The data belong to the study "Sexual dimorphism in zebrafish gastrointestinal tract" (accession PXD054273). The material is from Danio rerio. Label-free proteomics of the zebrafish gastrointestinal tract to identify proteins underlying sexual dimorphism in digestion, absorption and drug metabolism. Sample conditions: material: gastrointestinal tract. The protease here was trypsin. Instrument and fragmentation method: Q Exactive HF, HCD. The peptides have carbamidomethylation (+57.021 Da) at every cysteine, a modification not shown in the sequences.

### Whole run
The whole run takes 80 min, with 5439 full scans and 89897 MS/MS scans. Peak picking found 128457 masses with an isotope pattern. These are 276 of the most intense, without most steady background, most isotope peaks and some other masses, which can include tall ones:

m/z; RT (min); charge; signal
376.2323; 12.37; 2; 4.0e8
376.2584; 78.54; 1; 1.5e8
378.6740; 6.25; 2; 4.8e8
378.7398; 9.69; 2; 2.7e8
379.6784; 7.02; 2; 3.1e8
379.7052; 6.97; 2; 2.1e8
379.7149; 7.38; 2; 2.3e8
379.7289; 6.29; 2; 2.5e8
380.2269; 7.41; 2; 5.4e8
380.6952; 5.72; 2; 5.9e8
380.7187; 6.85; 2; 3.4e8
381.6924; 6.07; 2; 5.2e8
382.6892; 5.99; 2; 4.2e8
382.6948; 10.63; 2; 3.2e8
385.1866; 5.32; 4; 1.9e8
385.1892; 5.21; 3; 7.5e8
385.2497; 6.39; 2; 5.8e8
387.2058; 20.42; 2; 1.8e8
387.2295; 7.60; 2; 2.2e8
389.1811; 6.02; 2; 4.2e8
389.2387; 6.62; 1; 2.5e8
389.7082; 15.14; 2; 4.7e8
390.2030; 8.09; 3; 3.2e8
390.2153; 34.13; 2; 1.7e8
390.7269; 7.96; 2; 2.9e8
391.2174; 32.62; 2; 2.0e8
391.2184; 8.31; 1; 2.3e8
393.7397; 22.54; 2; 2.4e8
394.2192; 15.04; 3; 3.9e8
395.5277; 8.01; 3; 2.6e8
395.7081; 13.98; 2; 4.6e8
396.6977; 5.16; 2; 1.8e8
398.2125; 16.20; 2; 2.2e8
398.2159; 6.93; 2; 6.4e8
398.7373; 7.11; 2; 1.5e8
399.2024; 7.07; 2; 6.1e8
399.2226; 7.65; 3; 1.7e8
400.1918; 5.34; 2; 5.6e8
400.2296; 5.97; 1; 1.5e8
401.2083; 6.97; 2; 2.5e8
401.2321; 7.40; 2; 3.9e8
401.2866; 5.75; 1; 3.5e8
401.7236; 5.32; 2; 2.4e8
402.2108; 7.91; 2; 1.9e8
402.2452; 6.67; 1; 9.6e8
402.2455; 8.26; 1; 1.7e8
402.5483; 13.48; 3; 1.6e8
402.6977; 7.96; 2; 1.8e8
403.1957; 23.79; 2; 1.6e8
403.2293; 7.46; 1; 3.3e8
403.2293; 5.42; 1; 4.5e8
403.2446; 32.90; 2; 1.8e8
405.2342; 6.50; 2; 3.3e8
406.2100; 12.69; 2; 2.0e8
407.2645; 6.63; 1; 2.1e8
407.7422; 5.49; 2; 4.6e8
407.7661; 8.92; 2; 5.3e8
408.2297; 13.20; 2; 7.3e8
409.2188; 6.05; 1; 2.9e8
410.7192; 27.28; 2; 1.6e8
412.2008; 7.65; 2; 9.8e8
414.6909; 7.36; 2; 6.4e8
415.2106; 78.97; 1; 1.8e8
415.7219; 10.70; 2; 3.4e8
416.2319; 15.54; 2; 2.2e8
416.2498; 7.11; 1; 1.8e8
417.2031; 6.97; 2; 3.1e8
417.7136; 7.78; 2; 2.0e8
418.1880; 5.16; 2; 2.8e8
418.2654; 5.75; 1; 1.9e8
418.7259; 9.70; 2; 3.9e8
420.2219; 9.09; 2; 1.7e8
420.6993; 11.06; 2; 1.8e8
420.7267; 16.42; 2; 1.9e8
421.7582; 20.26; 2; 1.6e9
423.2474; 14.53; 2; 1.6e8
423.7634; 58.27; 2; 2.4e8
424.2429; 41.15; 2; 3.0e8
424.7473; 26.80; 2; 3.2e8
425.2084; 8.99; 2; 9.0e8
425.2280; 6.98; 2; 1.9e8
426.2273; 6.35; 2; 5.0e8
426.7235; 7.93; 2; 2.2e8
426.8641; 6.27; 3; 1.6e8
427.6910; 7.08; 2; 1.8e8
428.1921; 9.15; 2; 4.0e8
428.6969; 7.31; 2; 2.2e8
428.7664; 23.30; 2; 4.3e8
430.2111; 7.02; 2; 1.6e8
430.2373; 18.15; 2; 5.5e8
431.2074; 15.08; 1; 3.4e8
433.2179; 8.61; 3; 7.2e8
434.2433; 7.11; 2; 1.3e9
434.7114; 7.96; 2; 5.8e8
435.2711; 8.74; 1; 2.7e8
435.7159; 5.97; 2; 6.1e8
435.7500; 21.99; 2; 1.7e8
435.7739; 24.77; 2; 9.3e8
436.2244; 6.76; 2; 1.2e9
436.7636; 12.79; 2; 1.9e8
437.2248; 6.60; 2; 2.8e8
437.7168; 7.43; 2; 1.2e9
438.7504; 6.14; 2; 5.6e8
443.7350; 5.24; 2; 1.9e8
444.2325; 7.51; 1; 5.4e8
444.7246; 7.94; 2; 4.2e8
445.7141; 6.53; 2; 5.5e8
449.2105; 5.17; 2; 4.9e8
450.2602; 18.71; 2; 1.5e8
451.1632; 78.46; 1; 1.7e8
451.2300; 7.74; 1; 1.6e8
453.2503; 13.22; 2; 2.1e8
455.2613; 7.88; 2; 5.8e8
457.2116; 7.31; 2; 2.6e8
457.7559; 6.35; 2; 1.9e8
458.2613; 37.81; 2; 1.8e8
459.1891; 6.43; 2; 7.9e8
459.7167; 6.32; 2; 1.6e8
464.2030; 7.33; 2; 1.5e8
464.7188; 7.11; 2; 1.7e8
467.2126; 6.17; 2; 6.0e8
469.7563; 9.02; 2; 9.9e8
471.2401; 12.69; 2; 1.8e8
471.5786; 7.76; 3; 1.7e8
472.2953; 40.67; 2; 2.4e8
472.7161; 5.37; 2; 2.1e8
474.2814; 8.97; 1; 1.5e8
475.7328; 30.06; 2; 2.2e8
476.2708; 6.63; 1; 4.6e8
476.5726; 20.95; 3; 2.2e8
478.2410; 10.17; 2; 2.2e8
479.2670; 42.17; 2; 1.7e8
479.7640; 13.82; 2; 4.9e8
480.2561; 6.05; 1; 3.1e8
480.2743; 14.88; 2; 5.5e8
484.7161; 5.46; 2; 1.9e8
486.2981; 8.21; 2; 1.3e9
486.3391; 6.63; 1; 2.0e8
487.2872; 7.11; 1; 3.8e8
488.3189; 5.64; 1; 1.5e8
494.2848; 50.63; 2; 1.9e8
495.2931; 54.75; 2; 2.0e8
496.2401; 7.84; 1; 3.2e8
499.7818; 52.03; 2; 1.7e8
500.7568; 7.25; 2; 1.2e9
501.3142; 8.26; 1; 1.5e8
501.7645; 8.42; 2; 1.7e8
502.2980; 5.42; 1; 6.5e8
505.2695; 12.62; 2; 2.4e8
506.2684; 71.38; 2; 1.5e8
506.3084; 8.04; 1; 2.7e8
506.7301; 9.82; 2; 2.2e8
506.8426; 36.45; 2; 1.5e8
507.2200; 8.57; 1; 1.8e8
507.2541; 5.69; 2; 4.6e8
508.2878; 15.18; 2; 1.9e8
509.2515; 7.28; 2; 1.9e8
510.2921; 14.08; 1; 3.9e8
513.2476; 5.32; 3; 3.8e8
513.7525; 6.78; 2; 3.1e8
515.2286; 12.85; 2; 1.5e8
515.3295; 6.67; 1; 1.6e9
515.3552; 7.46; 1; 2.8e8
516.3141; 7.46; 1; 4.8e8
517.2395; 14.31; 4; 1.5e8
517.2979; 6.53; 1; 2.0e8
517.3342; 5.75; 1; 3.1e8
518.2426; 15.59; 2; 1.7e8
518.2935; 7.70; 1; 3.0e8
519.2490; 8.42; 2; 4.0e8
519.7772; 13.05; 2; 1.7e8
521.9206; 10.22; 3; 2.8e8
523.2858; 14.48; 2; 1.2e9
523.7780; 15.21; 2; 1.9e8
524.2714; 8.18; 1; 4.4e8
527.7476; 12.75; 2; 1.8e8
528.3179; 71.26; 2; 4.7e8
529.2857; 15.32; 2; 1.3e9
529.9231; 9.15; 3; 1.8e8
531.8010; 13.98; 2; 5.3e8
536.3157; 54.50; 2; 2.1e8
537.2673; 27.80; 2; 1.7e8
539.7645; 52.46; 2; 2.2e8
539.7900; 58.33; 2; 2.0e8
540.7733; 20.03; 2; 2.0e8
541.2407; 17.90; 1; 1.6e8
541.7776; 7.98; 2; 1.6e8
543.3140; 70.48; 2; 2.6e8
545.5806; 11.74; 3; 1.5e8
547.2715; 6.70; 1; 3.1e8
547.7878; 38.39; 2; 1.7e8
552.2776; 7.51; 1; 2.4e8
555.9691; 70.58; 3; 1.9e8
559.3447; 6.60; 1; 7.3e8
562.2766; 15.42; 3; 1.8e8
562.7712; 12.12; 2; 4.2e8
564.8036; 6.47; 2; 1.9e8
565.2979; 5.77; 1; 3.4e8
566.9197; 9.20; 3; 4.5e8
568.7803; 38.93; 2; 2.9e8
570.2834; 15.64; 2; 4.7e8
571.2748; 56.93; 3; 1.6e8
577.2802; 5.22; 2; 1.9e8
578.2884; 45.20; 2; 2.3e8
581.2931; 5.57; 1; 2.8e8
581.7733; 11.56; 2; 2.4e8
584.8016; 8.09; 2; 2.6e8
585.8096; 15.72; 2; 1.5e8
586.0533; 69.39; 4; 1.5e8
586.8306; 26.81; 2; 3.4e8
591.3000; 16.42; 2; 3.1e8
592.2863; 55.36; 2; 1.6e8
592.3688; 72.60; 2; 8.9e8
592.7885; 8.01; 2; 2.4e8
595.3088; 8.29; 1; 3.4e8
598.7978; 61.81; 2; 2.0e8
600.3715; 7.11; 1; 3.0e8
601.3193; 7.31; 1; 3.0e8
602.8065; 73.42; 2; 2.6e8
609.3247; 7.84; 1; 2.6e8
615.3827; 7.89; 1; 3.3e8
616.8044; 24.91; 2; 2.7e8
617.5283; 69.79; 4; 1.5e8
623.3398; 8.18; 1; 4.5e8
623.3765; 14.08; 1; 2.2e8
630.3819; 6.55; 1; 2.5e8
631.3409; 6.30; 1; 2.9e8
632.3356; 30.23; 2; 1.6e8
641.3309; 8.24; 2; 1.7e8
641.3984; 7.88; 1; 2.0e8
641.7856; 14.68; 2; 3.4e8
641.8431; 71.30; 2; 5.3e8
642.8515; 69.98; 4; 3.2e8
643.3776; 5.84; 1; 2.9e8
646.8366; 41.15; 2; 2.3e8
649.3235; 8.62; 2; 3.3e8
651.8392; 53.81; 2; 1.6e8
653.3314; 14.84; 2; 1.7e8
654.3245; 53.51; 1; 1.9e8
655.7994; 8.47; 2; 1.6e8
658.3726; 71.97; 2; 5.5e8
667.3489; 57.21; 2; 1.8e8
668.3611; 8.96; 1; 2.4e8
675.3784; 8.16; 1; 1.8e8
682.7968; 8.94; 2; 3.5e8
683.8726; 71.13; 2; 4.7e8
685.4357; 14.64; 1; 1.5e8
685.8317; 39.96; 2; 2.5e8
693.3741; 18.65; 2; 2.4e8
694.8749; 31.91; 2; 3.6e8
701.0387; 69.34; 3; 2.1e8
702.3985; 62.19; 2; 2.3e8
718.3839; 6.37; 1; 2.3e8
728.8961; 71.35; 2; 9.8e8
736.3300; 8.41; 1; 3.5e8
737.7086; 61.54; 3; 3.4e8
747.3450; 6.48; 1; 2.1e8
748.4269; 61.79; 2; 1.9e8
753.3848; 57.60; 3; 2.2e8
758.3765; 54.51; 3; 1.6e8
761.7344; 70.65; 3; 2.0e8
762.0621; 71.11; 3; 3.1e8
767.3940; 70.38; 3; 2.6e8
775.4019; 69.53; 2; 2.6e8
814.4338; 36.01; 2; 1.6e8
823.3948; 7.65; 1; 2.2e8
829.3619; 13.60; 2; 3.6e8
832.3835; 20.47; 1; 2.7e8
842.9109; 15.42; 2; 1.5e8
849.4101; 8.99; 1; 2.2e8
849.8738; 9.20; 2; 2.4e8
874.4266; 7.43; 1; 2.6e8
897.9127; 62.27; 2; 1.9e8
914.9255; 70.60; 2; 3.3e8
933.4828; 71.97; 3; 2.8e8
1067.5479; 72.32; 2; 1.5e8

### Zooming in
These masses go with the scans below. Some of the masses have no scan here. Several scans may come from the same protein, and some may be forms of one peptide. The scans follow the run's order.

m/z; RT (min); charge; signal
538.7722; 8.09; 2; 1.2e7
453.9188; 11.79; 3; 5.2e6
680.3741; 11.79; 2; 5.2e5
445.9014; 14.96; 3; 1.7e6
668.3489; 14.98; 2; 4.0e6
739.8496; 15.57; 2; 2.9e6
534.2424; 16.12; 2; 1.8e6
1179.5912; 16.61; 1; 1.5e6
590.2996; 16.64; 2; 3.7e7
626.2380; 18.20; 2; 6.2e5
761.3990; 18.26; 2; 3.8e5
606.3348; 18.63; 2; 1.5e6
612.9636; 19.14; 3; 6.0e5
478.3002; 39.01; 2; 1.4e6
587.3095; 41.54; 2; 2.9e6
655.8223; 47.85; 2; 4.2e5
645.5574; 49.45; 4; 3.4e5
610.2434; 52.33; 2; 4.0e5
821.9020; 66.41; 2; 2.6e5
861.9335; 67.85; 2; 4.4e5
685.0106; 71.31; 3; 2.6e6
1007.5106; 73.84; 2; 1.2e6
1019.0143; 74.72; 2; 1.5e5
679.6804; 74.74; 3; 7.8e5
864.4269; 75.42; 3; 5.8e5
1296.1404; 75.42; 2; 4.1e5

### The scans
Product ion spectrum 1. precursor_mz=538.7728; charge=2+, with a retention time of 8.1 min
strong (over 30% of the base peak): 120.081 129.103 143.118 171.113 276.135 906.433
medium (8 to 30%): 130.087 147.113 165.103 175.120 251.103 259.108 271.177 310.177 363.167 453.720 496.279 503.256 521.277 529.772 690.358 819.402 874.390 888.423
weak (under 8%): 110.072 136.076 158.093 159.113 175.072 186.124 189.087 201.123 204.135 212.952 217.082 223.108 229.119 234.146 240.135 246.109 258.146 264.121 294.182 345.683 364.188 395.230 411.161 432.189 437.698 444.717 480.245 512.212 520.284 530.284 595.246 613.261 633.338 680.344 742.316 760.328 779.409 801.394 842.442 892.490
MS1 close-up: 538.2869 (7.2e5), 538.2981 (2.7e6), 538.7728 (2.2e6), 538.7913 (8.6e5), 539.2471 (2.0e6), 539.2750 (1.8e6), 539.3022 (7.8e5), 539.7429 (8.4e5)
Possible sequences:
#1 AVSEGHTTFK (0.99)
Marked peaks: 110.07 (Imm-H), 120.08 (Imm-F), 129.10 (y1-H2O), 130.09 (y1-NH3), 143.12 (a2), 147.11 (y1), 171.11 (b2), 189.09 (internal SE-CO), 217.08 (internal SE), 240.14 (b3-H2O), 258.15 (b3), 294.18 (y2), 345.68 (y6²⁺), 395.23 (y3), 411.16 (internal SEGH), 444.72 (y8-H2O²⁺), 453.72 (y8²⁺), 496.28 (y4), 503.26 (y9²⁺), 529.77 (parent-H2O²⁺), 633.34 (y5), 690.36 (y6), 801.39 (y7-H2O), 819.40 (y7), 888.42 (y8-H2O), 906.43 (y8)

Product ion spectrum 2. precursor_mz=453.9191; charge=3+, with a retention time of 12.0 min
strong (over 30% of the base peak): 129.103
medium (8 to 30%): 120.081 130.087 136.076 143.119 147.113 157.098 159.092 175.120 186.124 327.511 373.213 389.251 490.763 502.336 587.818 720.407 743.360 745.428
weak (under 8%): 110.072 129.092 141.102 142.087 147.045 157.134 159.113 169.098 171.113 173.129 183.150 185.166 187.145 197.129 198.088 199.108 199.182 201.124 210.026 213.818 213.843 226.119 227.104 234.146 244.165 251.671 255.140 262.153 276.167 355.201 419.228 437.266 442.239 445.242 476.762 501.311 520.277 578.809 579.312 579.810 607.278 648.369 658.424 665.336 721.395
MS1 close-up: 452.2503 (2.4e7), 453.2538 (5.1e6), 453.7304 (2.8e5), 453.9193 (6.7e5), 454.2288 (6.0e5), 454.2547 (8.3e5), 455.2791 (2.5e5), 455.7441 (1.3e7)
Possible sequences:
#1 GKWDKPFKPEK (0.99)
Marked peaks: 120.08 (Imm-F), 129.10 (y1-H2O), 130.09 (y1-NH3), 147.11 (y1), 159.09 (Imm-W), 169.10 (b2-NH3), 186.12 (b2), 355.20 (y3-H2O), 373.21 (y3), 437.27 (y7²⁺), 501.31 (y4), 578.81 (y9-H2O²⁺), 579.31 (y9-NH3²⁺), 579.81 (y9-NH3²⁺ isotope), 587.82 (y9²⁺), 648.37 (y5), 745.43 (y6)

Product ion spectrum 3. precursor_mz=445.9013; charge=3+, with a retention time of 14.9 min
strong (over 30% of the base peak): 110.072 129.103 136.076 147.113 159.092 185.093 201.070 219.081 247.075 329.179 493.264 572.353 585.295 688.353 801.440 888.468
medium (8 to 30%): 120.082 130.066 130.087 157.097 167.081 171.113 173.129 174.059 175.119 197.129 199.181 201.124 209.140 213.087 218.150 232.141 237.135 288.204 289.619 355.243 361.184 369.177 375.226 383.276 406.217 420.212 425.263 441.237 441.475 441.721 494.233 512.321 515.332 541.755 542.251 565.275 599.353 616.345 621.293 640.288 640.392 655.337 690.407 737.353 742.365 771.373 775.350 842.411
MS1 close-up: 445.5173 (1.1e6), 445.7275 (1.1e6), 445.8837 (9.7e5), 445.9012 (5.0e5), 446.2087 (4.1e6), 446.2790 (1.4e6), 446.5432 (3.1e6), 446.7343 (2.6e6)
Possible sequences:
#1 RLIESPDYQSK (0.90)
Marked peaks: 129.10 (y1-H2O), 130.09 (y1-NH3), 136.08 (Imm-Y), 147.11 (y1), 369.18 (y6²⁺), 383.28 (b3), 406.22 (b7²⁺), 512.32 (b4), 599.35 (b5), 640.29 (y5), 737.35 (y6)
Further peaks fit a co-eluting peptide: HVQEAWCHIR (3+), giving 175.12 (y1), 237.14 (b2), 288.20 (y2), 425.26 (y3), 494.23 (b4), 565.28 (b5), 585.30 (y4), 771.37 (y5), 842.41 (y6)

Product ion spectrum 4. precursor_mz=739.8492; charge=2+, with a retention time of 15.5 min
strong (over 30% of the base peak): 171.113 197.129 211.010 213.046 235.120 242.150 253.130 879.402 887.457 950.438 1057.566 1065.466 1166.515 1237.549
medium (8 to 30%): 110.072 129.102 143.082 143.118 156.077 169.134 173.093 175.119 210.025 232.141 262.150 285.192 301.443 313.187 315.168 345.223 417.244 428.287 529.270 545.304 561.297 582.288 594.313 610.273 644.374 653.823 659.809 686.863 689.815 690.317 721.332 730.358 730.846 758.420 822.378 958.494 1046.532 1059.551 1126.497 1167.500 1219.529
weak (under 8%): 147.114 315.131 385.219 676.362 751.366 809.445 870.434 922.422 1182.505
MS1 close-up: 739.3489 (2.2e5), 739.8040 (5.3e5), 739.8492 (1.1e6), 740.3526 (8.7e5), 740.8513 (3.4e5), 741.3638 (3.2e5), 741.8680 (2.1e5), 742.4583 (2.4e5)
Possible sequences:
#1 AAVATDAGTCSEIGR (0.99)
Marked peaks: 143.08 (b2), 143.12 (internal AV-CO), 171.11 (internal AV), 173.09 (internal AT), 175.12 (y1), 232.14 (y2), 242.15 (b3), 285.19 (a4), 313.19 (b4), 345.22 (y3), 561.30 (y5), 582.29 (b7-H2O), 610.27 (y12-H2O²⁺), 659.81 (y13-H2O²⁺), 721.33 (y6), 730.85 (parent-H2O²⁺), 822.38 (y7), 879.40 (y8), 950.44 (y9), 1065.47 (y10), 1166.52 (y11), 1219.53 (y12-H2O), 1237.55 (y12)

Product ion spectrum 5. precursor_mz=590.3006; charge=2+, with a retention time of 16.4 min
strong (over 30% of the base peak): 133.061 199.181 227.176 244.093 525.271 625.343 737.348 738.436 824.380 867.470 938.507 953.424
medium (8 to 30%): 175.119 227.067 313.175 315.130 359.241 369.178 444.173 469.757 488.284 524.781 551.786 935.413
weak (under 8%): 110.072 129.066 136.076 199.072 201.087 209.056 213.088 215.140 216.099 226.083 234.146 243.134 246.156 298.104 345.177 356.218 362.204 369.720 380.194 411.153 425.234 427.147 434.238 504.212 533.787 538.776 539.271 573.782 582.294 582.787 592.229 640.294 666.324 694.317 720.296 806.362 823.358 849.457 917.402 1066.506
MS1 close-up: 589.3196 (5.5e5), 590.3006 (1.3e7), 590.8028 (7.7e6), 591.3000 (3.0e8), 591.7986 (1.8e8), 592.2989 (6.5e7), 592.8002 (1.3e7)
Compared with scan 3, this peptide measures about 156.10 Da lighter. The peaks in common include that scan's y5, y6 and y6²⁺. Shifted by that mass: scan 3's b3 to 227.18 (b2 here), b4 to 356.22 (b3 here).
Possible sequences:
#1 LIESPDYQSK (0.99)
Marked peaks: 136.08 (Imm-Y), 199.18 (a2), 227.18 (b2), 234.15 (y2), 345.18 (y3-NH3), 356.22 (b3), 362.20 (y3), 369.18 (y6²⁺), 504.21 (internal PDYQ), 525.27 (y4), 640.29 (y5), 737.35 (y6), 806.36 (y7-H2O), 824.38 (y7), 935.41 (y8-H2O), 953.42 (y8), 1066.51 (y9)
Further peaks fit a co-eluting peptide: DQAELHELAR (2+), giving 175.12 (y1), 244.09 (b2), 246.16 (y2), 315.13 (b3), 359.24 (y3), 444.17 (b4), 488.28 (y4), 625.34 (y5), 694.32 (b6), 823.36 (b7), 867.47 (y7), 938.51 (y8)

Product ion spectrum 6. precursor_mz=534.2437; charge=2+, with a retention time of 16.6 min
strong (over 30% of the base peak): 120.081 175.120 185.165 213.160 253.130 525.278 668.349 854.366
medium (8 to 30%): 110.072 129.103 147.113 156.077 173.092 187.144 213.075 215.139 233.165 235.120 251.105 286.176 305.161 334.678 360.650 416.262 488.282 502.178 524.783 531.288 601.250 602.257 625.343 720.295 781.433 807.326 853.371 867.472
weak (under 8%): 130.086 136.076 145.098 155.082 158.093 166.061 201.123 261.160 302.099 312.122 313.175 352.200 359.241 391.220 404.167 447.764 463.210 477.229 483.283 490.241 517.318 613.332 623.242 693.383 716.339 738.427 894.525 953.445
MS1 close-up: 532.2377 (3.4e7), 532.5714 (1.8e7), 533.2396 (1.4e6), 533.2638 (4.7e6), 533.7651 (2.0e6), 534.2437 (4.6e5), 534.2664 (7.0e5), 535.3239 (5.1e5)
Possible sequences:
#1 FISPCGACR (0.99)
Marked peaks: 120.08 (Imm-F), 158.09 (y1-NH3), 175.12 (y1), 233.17 (a2), 261.16 (b2), 312.12 (y5²⁺), 360.65 (y6²⁺), 404.17 (y7²⁺), 463.21 (y4), 623.24 (y5), 720.30 (y6), 807.33 (y7)
Further peaks fit a co-eluting peptide: TALIHDGLAR (2+), giving 173.09 (b2), 286.18 (b3), 359.24 (y3), 416.26 (y4), 531.29 (y5), 668.35 (y6), 781.43 (y7)

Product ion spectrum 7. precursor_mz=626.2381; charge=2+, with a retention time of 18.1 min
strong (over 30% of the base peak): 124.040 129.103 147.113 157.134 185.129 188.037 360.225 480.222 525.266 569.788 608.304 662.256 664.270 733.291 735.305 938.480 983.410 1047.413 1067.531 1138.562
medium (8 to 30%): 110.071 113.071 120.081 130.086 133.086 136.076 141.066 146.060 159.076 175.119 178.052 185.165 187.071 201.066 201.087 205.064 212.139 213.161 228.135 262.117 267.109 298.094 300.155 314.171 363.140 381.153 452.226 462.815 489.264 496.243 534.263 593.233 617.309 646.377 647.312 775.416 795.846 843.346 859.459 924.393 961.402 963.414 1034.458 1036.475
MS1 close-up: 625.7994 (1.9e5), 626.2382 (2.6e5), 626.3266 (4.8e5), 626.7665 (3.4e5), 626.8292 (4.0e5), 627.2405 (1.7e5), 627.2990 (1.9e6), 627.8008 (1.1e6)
Possible sequences:
#1 GM[Oxidation]GM[Oxidation]TDMFSDK (0.75)
#2 GM[Oxidation]GMTDM[Oxidation]FSDK (0.10)
Marked peaks for the leading candidate: 120.08 (Imm-F), 129.10 (y1-H2O), 130.09 (y1-NH3), 141.07 (b2-CH4SO), 147.11 (y1), 205.06 (b2), 363.14 (y6-NH3²⁺), 496.24 (y4), 843.35 (y7), 983.41 (y9-CH4SO), 1047.41 (y9)

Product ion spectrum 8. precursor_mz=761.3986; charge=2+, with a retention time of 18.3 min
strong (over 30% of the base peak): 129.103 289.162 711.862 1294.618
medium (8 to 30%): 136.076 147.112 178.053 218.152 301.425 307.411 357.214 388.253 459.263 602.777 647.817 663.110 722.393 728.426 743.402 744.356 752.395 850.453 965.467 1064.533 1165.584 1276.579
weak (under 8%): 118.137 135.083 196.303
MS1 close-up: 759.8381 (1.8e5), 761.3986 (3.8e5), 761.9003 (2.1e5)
Possible sequences:
#1 VKETVDQINNYAK (0.99)
Marked peaks: 129.10 (y1-H2O), 136.08 (Imm-Y), 147.11 (y1), 218.15 (y2), 357.21 (b3), 647.82 (y11²⁺), 711.86 (y12²⁺), 722.39 (y6), 752.40 (parent-H2O²⁺), 850.45 (y7), 965.47 (y8), 1064.53 (y9), 1165.58 (y10), 1294.62 (y11)

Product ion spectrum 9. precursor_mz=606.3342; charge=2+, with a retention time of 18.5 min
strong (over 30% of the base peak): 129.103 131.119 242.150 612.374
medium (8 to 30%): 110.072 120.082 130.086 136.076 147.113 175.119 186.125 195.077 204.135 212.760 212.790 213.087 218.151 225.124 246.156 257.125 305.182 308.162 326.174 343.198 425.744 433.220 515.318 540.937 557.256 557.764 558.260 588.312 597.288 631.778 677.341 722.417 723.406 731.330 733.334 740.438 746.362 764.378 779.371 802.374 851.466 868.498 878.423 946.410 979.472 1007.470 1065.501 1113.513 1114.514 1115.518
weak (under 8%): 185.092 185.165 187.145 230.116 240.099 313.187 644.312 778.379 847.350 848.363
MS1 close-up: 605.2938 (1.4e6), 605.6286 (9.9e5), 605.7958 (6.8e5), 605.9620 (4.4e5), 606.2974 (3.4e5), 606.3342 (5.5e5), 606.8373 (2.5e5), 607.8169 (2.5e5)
Possible sequences:
#1 ETLQQPPISAK (0.99)
Marked peaks: 129.10 (y1-H2O), 130.09 (y1-NH3), 147.11 (y1), 213.09 (b2-H2O), 218.15 (y2), 305.18 (y3), 326.17 (b3-H2O), 343.20 (internal TLQ), 425.74 (y8-H2O²⁺), 515.32 (y5), 612.37 (y6), 722.42 (y7-H2O), 723.41 (y7-NH3), 740.44 (y7), 851.47 (y8-NH3), 868.50 (y8)

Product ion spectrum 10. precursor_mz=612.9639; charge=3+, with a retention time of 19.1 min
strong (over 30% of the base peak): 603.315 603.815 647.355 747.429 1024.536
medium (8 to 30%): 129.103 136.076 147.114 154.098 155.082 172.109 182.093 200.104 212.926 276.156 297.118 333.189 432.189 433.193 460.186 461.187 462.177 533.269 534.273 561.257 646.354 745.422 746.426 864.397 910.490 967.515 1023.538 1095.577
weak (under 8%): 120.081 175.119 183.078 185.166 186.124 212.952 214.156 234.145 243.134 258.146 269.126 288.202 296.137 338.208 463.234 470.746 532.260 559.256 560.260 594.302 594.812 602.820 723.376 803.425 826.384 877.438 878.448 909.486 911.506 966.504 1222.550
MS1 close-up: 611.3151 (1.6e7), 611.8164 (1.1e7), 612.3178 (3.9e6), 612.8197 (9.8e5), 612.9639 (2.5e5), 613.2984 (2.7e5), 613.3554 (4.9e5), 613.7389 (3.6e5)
Possible sequences:
#1 GKWDKPFNPDTTSESK (0.90)
Marked peaks: 120.08 (Imm-F), 129.10 (y1-H2O), 147.11 (y1), 186.12 (b2), 234.15 (y2), 433.19 (y4-NH3), 826.38 (y14²⁺), 864.40 (y8), 1222.55 (y11)

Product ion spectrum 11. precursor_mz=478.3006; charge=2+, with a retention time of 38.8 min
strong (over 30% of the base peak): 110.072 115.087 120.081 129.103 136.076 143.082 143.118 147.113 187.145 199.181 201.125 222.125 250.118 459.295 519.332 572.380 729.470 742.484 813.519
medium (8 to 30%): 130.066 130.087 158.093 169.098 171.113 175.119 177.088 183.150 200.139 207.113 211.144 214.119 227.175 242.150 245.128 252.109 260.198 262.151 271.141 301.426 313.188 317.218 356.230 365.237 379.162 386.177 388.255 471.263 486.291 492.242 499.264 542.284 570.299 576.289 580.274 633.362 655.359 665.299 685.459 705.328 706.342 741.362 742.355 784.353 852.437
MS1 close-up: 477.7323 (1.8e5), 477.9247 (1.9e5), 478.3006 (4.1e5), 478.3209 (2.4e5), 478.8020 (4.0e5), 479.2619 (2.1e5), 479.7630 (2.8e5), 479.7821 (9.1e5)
Possible sequences:
#1 AAAGLLAAGLK (0.99)
Marked peaks: 115.09 (a2), 129.10 (y1-H2O), 130.09 (y1-NH3), 143.08 (b2), 147.11 (y1), 214.12 (b3), 242.15 (internal AGL), 260.20 (y2), 271.14 (b4), 313.19 (internal AAGL), 317.22 (y3), 388.26 (y4), 459.30 (y5), 572.38 (y6), 685.46 (y7), 742.48 (y8), 813.52 (y9)

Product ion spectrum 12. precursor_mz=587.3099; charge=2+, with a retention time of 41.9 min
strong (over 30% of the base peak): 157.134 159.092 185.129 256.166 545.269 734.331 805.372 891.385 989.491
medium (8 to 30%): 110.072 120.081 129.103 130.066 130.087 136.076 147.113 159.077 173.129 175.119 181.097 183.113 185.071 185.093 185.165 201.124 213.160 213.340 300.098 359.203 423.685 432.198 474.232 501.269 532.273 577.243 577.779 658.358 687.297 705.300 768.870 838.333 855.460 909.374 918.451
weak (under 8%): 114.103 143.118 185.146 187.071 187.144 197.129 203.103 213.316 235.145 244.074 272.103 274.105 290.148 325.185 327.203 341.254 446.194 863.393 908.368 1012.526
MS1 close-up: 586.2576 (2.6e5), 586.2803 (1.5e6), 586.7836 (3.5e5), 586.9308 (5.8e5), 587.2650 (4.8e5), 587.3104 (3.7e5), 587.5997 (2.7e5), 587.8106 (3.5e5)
Possible sequences:
#1 AIAIASDLEDR (0.99)
Marked peaks: 157.13 (a2), 175.12 (y1), 185.13 (b2), 256.17 (b3), 274.11 (internal ASD), 290.15 (y2), 532.27 (y4), 734.33 (y6), 805.37 (y7), 918.45 (y8), 989.49 (y9)

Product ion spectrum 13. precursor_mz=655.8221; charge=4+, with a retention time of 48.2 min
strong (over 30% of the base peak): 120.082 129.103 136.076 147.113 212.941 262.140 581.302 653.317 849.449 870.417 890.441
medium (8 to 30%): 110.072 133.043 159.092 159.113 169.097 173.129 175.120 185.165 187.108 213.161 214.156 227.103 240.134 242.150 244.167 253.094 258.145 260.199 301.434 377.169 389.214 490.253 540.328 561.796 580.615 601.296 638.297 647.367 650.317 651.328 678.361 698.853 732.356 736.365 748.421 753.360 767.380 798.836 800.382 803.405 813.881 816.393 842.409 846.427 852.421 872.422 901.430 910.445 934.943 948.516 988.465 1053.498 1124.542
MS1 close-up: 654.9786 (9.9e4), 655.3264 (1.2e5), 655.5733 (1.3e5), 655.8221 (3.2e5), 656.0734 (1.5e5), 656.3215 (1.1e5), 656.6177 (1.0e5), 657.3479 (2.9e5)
Possible sequences:
#1 GKWDKPFKPETTSESTFYIDDK at M+1 (0.90)
Marked peaks: 120.08 (Imm-F), 129.10 (y1-H2O), 136.08 (Imm-Y), 147.11 (y1), 159.09 (Imm-W), 169.10 (b2-NH3), 262.14 (y2), 377.17 (y3), 490.25 (y4), 653.32 (y5), 800.38 (y6), 842.41 (b7-NH3), 901.43 (y7), 910.45 (b16²⁺), 988.47 (y8), 1124.54 (y19²⁺)

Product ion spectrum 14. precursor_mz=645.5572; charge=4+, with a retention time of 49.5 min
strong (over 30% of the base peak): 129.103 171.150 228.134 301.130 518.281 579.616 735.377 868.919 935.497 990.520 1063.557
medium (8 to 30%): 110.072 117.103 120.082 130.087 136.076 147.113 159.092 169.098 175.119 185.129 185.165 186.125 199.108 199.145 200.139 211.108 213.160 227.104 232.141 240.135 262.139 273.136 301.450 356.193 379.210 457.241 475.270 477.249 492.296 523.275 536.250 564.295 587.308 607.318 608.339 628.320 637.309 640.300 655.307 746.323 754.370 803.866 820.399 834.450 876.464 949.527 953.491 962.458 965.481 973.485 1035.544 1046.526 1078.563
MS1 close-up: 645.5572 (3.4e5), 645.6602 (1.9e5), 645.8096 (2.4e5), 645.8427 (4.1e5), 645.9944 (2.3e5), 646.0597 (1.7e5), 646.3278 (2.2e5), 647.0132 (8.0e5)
Possible sequences:
#1 GKWDKPFNPETTSESTFHIDDK (0.90)
Marked peaks: 110.07 (Imm-H), 120.08 (Imm-F), 129.10 (y1-H2O), 130.09 (y1-NH3), 147.11 (y1), 159.09 (Imm-W), 169.10 (b2-NH3), 186.13 (b2), 262.14 (y2), 536.25 (y14³⁺), 640.30 (y11²⁺), 746.32 (y13-H2O²⁺), 803.87 (y14²⁺), 962.46 (y8), 973.49 (b8)
Further peaks fit a co-eluting peptide: VQQTVQDLFGR (2+), giving 175.12 (y1), 228.13 (b2), 232.14 (y2), 356.19 (b3), 379.21 (y3), 457.24 (b4), 492.30 (y4), 607.32 (y5), 735.38 (y6), 834.45 (y7), 935.50 (y8), 1063.56 (y9)

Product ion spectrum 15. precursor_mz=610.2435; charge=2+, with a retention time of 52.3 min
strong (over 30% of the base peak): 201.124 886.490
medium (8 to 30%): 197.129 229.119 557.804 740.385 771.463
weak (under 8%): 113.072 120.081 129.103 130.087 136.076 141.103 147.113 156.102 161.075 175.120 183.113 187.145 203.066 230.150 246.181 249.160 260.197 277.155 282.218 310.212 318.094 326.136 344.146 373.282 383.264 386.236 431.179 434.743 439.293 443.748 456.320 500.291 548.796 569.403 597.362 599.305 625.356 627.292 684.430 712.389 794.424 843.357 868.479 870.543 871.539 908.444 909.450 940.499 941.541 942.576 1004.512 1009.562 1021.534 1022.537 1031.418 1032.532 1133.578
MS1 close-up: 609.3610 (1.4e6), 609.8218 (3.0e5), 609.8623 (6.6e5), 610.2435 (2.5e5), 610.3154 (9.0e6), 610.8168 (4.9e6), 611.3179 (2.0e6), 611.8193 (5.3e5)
Possible sequences:
#1 GMGMTDMFSDK (0.90)
Marked peaks: 120.08 (Imm-F), 129.10 (y1-H2O), 130.09 (y1-NH3), 147.11 (y1), 161.08 (a2), 627.29 (y5), 843.36 (y7), 1031.42 (y9)

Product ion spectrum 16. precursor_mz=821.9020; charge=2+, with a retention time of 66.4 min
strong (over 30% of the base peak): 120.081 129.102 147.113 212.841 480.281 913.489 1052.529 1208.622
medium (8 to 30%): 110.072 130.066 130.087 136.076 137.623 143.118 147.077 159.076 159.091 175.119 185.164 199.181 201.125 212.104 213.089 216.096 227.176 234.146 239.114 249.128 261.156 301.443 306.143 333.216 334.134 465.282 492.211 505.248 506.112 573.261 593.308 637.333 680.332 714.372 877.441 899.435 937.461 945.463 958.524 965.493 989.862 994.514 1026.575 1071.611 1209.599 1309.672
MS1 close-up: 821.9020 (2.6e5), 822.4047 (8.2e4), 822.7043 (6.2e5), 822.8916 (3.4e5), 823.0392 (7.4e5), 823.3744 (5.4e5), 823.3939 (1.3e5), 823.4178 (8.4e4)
Possible sequences:
#1 ADFTGVSEENIFVSK (0.99)
Marked peaks: 120.08 (Imm-F), 129.10 (y1-H2O), 130.09 (y1-NH3), 147.11 (y1), 159.08 (a2), 234.15 (y2), 306.14 (a3), 333.22 (y3), 334.13 (b3), 480.28 (y4), 492.21 (b5), 573.26 (b6-H2O), 965.49 (y8), 1052.53 (y9), 1208.62 (y11), 1309.67 (y12)

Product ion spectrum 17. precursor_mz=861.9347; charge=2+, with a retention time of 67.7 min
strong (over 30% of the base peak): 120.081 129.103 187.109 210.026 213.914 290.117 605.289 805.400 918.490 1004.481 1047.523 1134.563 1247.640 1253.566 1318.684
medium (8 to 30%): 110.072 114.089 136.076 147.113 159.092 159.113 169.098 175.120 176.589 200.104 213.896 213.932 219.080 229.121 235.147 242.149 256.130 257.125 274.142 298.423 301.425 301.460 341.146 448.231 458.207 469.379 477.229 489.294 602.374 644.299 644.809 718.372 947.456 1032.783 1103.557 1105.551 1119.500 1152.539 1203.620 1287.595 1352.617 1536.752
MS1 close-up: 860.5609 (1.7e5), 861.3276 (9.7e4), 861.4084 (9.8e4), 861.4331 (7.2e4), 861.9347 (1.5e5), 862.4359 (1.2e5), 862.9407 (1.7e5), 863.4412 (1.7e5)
Possible sequences:
#1 SVSMALSELSLGAGGDTK (0.99)
Marked peaks: 129.10 (y1-H2O), 147.11 (y1), 159.11 (a2), 169.10 (b2-H2O), 187.11 (b2), 242.15 (internal LGA), 256.13 (b3-H2O), 274.14 (b3), 290.12 (internal SMA), 458.21 (b5-H2O), 477.23 (y5), 605.29 (y7), 718.37 (y8), 805.40 (y9), 918.49 (y10), 1047.52 (y11), 1134.56 (y12), 1247.64 (y13), 1318.68 (y14), 1536.75 (y16)

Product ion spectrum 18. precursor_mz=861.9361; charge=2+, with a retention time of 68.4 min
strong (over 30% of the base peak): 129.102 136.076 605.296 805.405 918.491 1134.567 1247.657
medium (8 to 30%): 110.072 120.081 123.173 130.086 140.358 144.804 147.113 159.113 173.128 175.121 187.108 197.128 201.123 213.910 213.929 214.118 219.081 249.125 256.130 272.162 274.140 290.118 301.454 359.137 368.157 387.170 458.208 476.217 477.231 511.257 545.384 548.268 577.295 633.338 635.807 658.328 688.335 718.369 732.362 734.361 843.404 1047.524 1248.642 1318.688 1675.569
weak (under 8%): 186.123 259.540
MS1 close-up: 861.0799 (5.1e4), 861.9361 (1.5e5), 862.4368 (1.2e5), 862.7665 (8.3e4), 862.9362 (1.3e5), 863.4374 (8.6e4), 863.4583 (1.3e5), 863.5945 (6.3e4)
Same precursor as scan 17. Shared peaks include scan 17's y7, y8, y9, y10, y11, y12, y13 and y14.
Possible sequences:
#1 SVSMALSELSLGAGGDTK (0.99)
Marked peaks: 129.10 (y1-H2O), 130.09 (y1-NH3), 147.11 (y1), 159.11 (a2), 173.13 (internal LS-CO), 187.11 (b2), 201.12 (internal LS), 219.08 (internal SM), 256.13 (b3-H2O), 272.16 (internal ALS), 274.14 (b3), 290.12 (internal SMA), 387.17 (b4-H2O), 458.21 (b5-H2O), 476.22 (b5), 477.23 (y5), 548.27 (y6), 605.30 (y7), 658.33 (b7-H2O), 718.37 (y8), 805.41 (y9), 918.49 (y10), 1047.52 (y11), 1134.57 (y12), 1247.66 (y13), 1318.69 (y14)

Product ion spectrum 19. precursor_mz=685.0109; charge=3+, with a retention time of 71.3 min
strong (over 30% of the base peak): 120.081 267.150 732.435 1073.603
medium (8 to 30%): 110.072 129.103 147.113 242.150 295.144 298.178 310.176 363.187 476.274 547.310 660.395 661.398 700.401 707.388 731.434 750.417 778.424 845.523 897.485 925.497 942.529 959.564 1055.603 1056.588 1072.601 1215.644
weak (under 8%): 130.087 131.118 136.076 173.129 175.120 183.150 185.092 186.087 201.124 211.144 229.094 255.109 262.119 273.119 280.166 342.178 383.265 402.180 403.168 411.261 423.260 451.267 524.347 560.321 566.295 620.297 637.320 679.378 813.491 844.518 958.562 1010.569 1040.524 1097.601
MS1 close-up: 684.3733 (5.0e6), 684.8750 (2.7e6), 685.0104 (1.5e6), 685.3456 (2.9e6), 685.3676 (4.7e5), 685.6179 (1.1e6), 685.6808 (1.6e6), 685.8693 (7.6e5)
Possible sequences:
#1 LPSLINM[Oxidation]NNDFAFHLYK (0.99)
Marked peaks: 110.07 (Imm-H), 120.08 (Imm-F), 129.10 (y1-H2O), 130.09 (y1-NH3), 136.08 (Imm-Y), 147.11 (y1), 183.15 (a2), 211.14 (b2), 280.17 (b3-H2O), 298.18 (b3), 310.18 (y2), 383.27 (a4), 411.26 (b4), 423.26 (y3), 524.35 (b5), 560.32 (y4), 707.39 (y5), 778.42 (y6), 925.50 (y7), 1040.52 (y8)
Further peaks fit a co-eluting peptide: FFNNLALALSEK (2+), giving 295.14 (b2), 363.19 (y3), 476.27 (y4), 547.31 (y5), 660.40 (y6), 731.43 (y7), 844.52 (y8), 958.56 (y9), 1072.60 (y10)

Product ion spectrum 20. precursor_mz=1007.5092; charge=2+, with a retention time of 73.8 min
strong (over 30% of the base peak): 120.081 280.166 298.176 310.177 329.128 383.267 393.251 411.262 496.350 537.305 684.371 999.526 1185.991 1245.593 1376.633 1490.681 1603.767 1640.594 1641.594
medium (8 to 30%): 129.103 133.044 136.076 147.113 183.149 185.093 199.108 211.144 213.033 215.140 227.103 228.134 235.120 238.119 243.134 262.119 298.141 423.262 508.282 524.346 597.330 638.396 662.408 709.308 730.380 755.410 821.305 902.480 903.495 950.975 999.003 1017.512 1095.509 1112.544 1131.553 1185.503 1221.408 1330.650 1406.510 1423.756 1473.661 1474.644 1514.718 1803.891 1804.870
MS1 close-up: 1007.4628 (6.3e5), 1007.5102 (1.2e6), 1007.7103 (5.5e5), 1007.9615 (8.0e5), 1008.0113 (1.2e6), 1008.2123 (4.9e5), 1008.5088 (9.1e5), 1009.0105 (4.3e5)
Possible sequences:
#1 LPSLINMNNDFAFNLYK (0.99)
Marked peaks: 120.08 (Imm-F), 129.10 (y1-H2O), 136.08 (Imm-Y), 147.11 (y1), 183.15 (a2), 185.09 (internal PS), 211.14 (b2), 228.13 (internal IN), 262.12 (internal FN), 280.17 (b3-H2O), 298.18 (b3), 310.18 (y2), 383.27 (a4), 393.25 (b4-H2O), 411.26 (b4), 423.26 (y3), 496.35 (a5), 524.35 (b5), 537.31 (y4), 638.40 (b6), 684.37 (y5), 755.41 (y6), 902.48 (y7), 950.98 (y16²⁺), 999.00 (parent-NH3²⁺), 1017.51 (y8), 1095.51 (b10-NH3), 1112.54 (b10), 1131.55 (y9), 1245.59 (y10), 1330.65 (b12), 1376.63 (y11), 1473.66 (y12-NH3), 1490.68 (y12), 1603.77 (y13), 1803.89 (y15)

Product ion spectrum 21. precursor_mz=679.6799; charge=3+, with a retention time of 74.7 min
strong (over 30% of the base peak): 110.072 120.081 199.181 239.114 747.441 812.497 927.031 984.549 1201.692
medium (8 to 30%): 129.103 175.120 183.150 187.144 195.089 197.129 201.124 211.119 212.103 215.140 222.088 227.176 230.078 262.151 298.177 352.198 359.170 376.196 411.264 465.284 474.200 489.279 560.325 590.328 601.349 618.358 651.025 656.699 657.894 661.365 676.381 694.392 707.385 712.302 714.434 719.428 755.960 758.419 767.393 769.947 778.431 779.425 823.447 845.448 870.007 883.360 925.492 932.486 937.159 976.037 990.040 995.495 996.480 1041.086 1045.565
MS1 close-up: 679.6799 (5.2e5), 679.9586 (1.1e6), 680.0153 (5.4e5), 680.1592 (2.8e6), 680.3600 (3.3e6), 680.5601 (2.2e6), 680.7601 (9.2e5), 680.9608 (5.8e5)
Compared with scan 19, this peptide measures about 15.99 Da lighter. The peaks in common include that scan's b3, b4, y4, y5, y6 and y7.
Possible sequences:
#1 LPSLINMNNDFAFHLYK (0.90)
Marked peaks: 110.07 (Imm-H), 120.08 (Imm-F), 129.10 (y1-H2O), 183.15 (a2), 298.18 (b3), 411.26 (b4), 560.33 (y4), 707.39 (y5), 778.43 (y6), 925.49 (y7)

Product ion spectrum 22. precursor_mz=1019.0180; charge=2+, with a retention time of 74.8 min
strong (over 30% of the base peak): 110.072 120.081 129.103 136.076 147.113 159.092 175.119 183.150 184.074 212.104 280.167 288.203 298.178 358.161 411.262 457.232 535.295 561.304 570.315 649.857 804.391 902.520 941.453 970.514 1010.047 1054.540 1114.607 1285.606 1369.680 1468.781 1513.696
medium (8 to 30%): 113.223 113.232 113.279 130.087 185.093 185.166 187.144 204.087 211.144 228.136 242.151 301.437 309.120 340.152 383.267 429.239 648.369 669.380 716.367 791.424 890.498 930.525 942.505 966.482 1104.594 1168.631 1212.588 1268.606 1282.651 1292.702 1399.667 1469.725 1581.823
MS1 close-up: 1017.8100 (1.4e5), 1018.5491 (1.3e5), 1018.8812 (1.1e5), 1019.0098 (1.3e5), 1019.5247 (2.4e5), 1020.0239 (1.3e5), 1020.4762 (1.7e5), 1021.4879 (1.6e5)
Compared with scan 19, this peptide measures about 15.99 Da lighter. Shared peaks include scan 19's b2, b3, b4 and y1.
Possible sequences:
#1 LPSLINMNNDFAFHLYK (0.90)
Marked peaks: 110.07 (Imm-H), 120.08 (Imm-F), 129.10 (y1-H2O), 130.09 (y1-NH3), 136.08 (Imm-Y), 147.11 (y1), 183.15 (a2), 211.14 (b2), 280.17 (b3-H2O), 298.18 (b3), 383.27 (a4), 411.26 (b4), 1268.61 (y10), 1513.70 (y12)

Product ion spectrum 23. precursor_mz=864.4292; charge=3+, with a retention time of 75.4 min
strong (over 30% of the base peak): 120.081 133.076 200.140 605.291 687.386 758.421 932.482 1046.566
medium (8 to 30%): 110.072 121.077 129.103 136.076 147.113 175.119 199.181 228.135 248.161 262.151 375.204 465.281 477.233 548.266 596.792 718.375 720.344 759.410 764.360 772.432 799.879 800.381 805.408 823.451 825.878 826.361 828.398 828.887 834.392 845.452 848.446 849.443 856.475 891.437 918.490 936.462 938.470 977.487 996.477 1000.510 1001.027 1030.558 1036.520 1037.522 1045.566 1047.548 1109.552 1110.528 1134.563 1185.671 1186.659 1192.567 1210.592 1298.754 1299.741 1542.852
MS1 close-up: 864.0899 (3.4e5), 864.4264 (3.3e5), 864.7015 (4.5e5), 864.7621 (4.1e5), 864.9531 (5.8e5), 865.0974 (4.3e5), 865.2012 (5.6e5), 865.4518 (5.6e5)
Compared with scan 18, this peptide measures about 868.41 Da heavier. Shared peaks include scan 18's y1, y5, y6, y7, y8, y9, y10 and y12.
Possible sequences:
#1 NIFFSPFSVSM[Oxidation]ALSELSLGAGGDTK (0.99)
Marked peaks: 120.08 (Imm-F), 129.10 (y1-H2O), 147.11 (y1), 200.14 (a2), 228.14 (b2), 248.16 (y2), 375.20 (b3), 477.23 (y5), 548.27 (y6), 605.29 (y7), 718.38 (y8), 805.41 (y9), 918.49 (y10), 1134.56 (y12)

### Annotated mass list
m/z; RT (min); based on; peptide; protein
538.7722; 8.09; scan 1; AVSEGHTTFK; cdaa
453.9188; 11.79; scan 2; GKWDKPFKPEK; a variant or close relative of Thyroxine-binding globulin (A0AB40EBQ7)
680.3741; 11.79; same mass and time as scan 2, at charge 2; GKWDKPFKPEK; a variant or close relative of Thyroxine-binding globulin (A0AB40EBQ7)
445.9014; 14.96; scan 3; RLIESPDYQSK; Thyroxine-binding globulin (A0AB40EBQ7)
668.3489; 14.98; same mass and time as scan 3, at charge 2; RLIESPDYQSK; Thyroxine-binding globulin (A0AB40EBQ7)
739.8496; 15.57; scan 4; AAVATDAGTCSEIGR; ggt1b
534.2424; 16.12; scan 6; FISPCGACR; cdaa
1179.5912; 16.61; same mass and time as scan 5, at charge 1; LIESPDYQSK; Thyroxine-binding globulin (A0AB40EBQ7)
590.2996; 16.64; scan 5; LIESPDYQSK; Thyroxine-binding globulin (A0AB40EBQ7)
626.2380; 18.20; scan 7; GM[Oxidation]GM[Oxidation]TDMFSDK (site uncertain); a variant or close relative of Thyroxine-binding globulin (A0AB40EBQ7)
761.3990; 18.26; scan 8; VKETVDQINNYAK; a variant or close relative of Thyroxine-binding globulin (A0AB40EBQ7)
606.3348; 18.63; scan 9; ETLQQPPISAK; Thyroxine-binding globulin (A0AB40EBQ7)
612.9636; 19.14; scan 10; GKWDKPFNPDTTSESK; a variant or close relative of Thyroxine-binding globulin (A0AB40EBQ7)
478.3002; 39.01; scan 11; AAAGLLAAGLK; acsf2
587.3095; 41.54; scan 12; AIAIASDLEDR; cdaa
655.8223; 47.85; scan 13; GKWDKPFKPETTSESTFYIDDK at M+1; a variant or close relative of Thyroxine-binding globulin (A0AB40EBQ7)
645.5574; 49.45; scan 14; GKWDKPFNPETTSESTFHIDDK; a variant or close relative of Thyroxine-binding globulin (A0AB40EBQ7)
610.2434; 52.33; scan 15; GMGMTDMFSDK; a variant or close relative of Thyroxine-binding globulin (A0AB40EBQ7)
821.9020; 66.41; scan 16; ADFTGVSEENIFVSK; a variant or close relative of Thyroxine-binding globulin (A0AB40EBQ7)
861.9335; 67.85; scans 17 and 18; SVSMALSELSLGAGGDTK; Thyroxine-binding globulin (A0AB40EBQ7)
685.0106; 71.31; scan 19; LPSLINM[Oxidation]NNDFAFHLYK; Thyroxine-binding globulin (A0AB40EBQ7)
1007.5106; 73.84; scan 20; LPSLINMNNDFAFNLYK; a variant or close relative of Thyroxine-binding globulin (A0AB40EBQ7)
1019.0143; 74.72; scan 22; LPSLINMNNDFAFHLYK; Thyroxine-binding globulin (A0AB40EBQ7)
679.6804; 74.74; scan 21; LPSLINMNNDFAFHLYK; Thyroxine-binding globulin (A0AB40EBQ7)
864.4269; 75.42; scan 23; NIFFSPFSVSM[Oxidation]ALSELSLGAGGDTK; Thyroxine-binding globulin (A0AB40EBQ7)
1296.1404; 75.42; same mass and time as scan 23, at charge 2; NIFFSPFSVSM[Oxidation]ALSELSLGAGGDTK; Thyroxine-binding globulin (A0AB40EBQ7)

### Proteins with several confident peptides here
- Scans 1, 6 and 12: 3 peptides of Cytidine deaminase (cdaa, A0A8M1P5S0). These scans cover residues 65-94 of its 139 residues.
- Scans 2, 3, 5, 7, 8, 9, 10, 13, 14, 15, 16, 17, 18, 19, 20, 21, 22 and 23: 14 peptides of Thyroxine-binding globulin (zgc:174259, A0AB40EBQ7) or of its close relatives.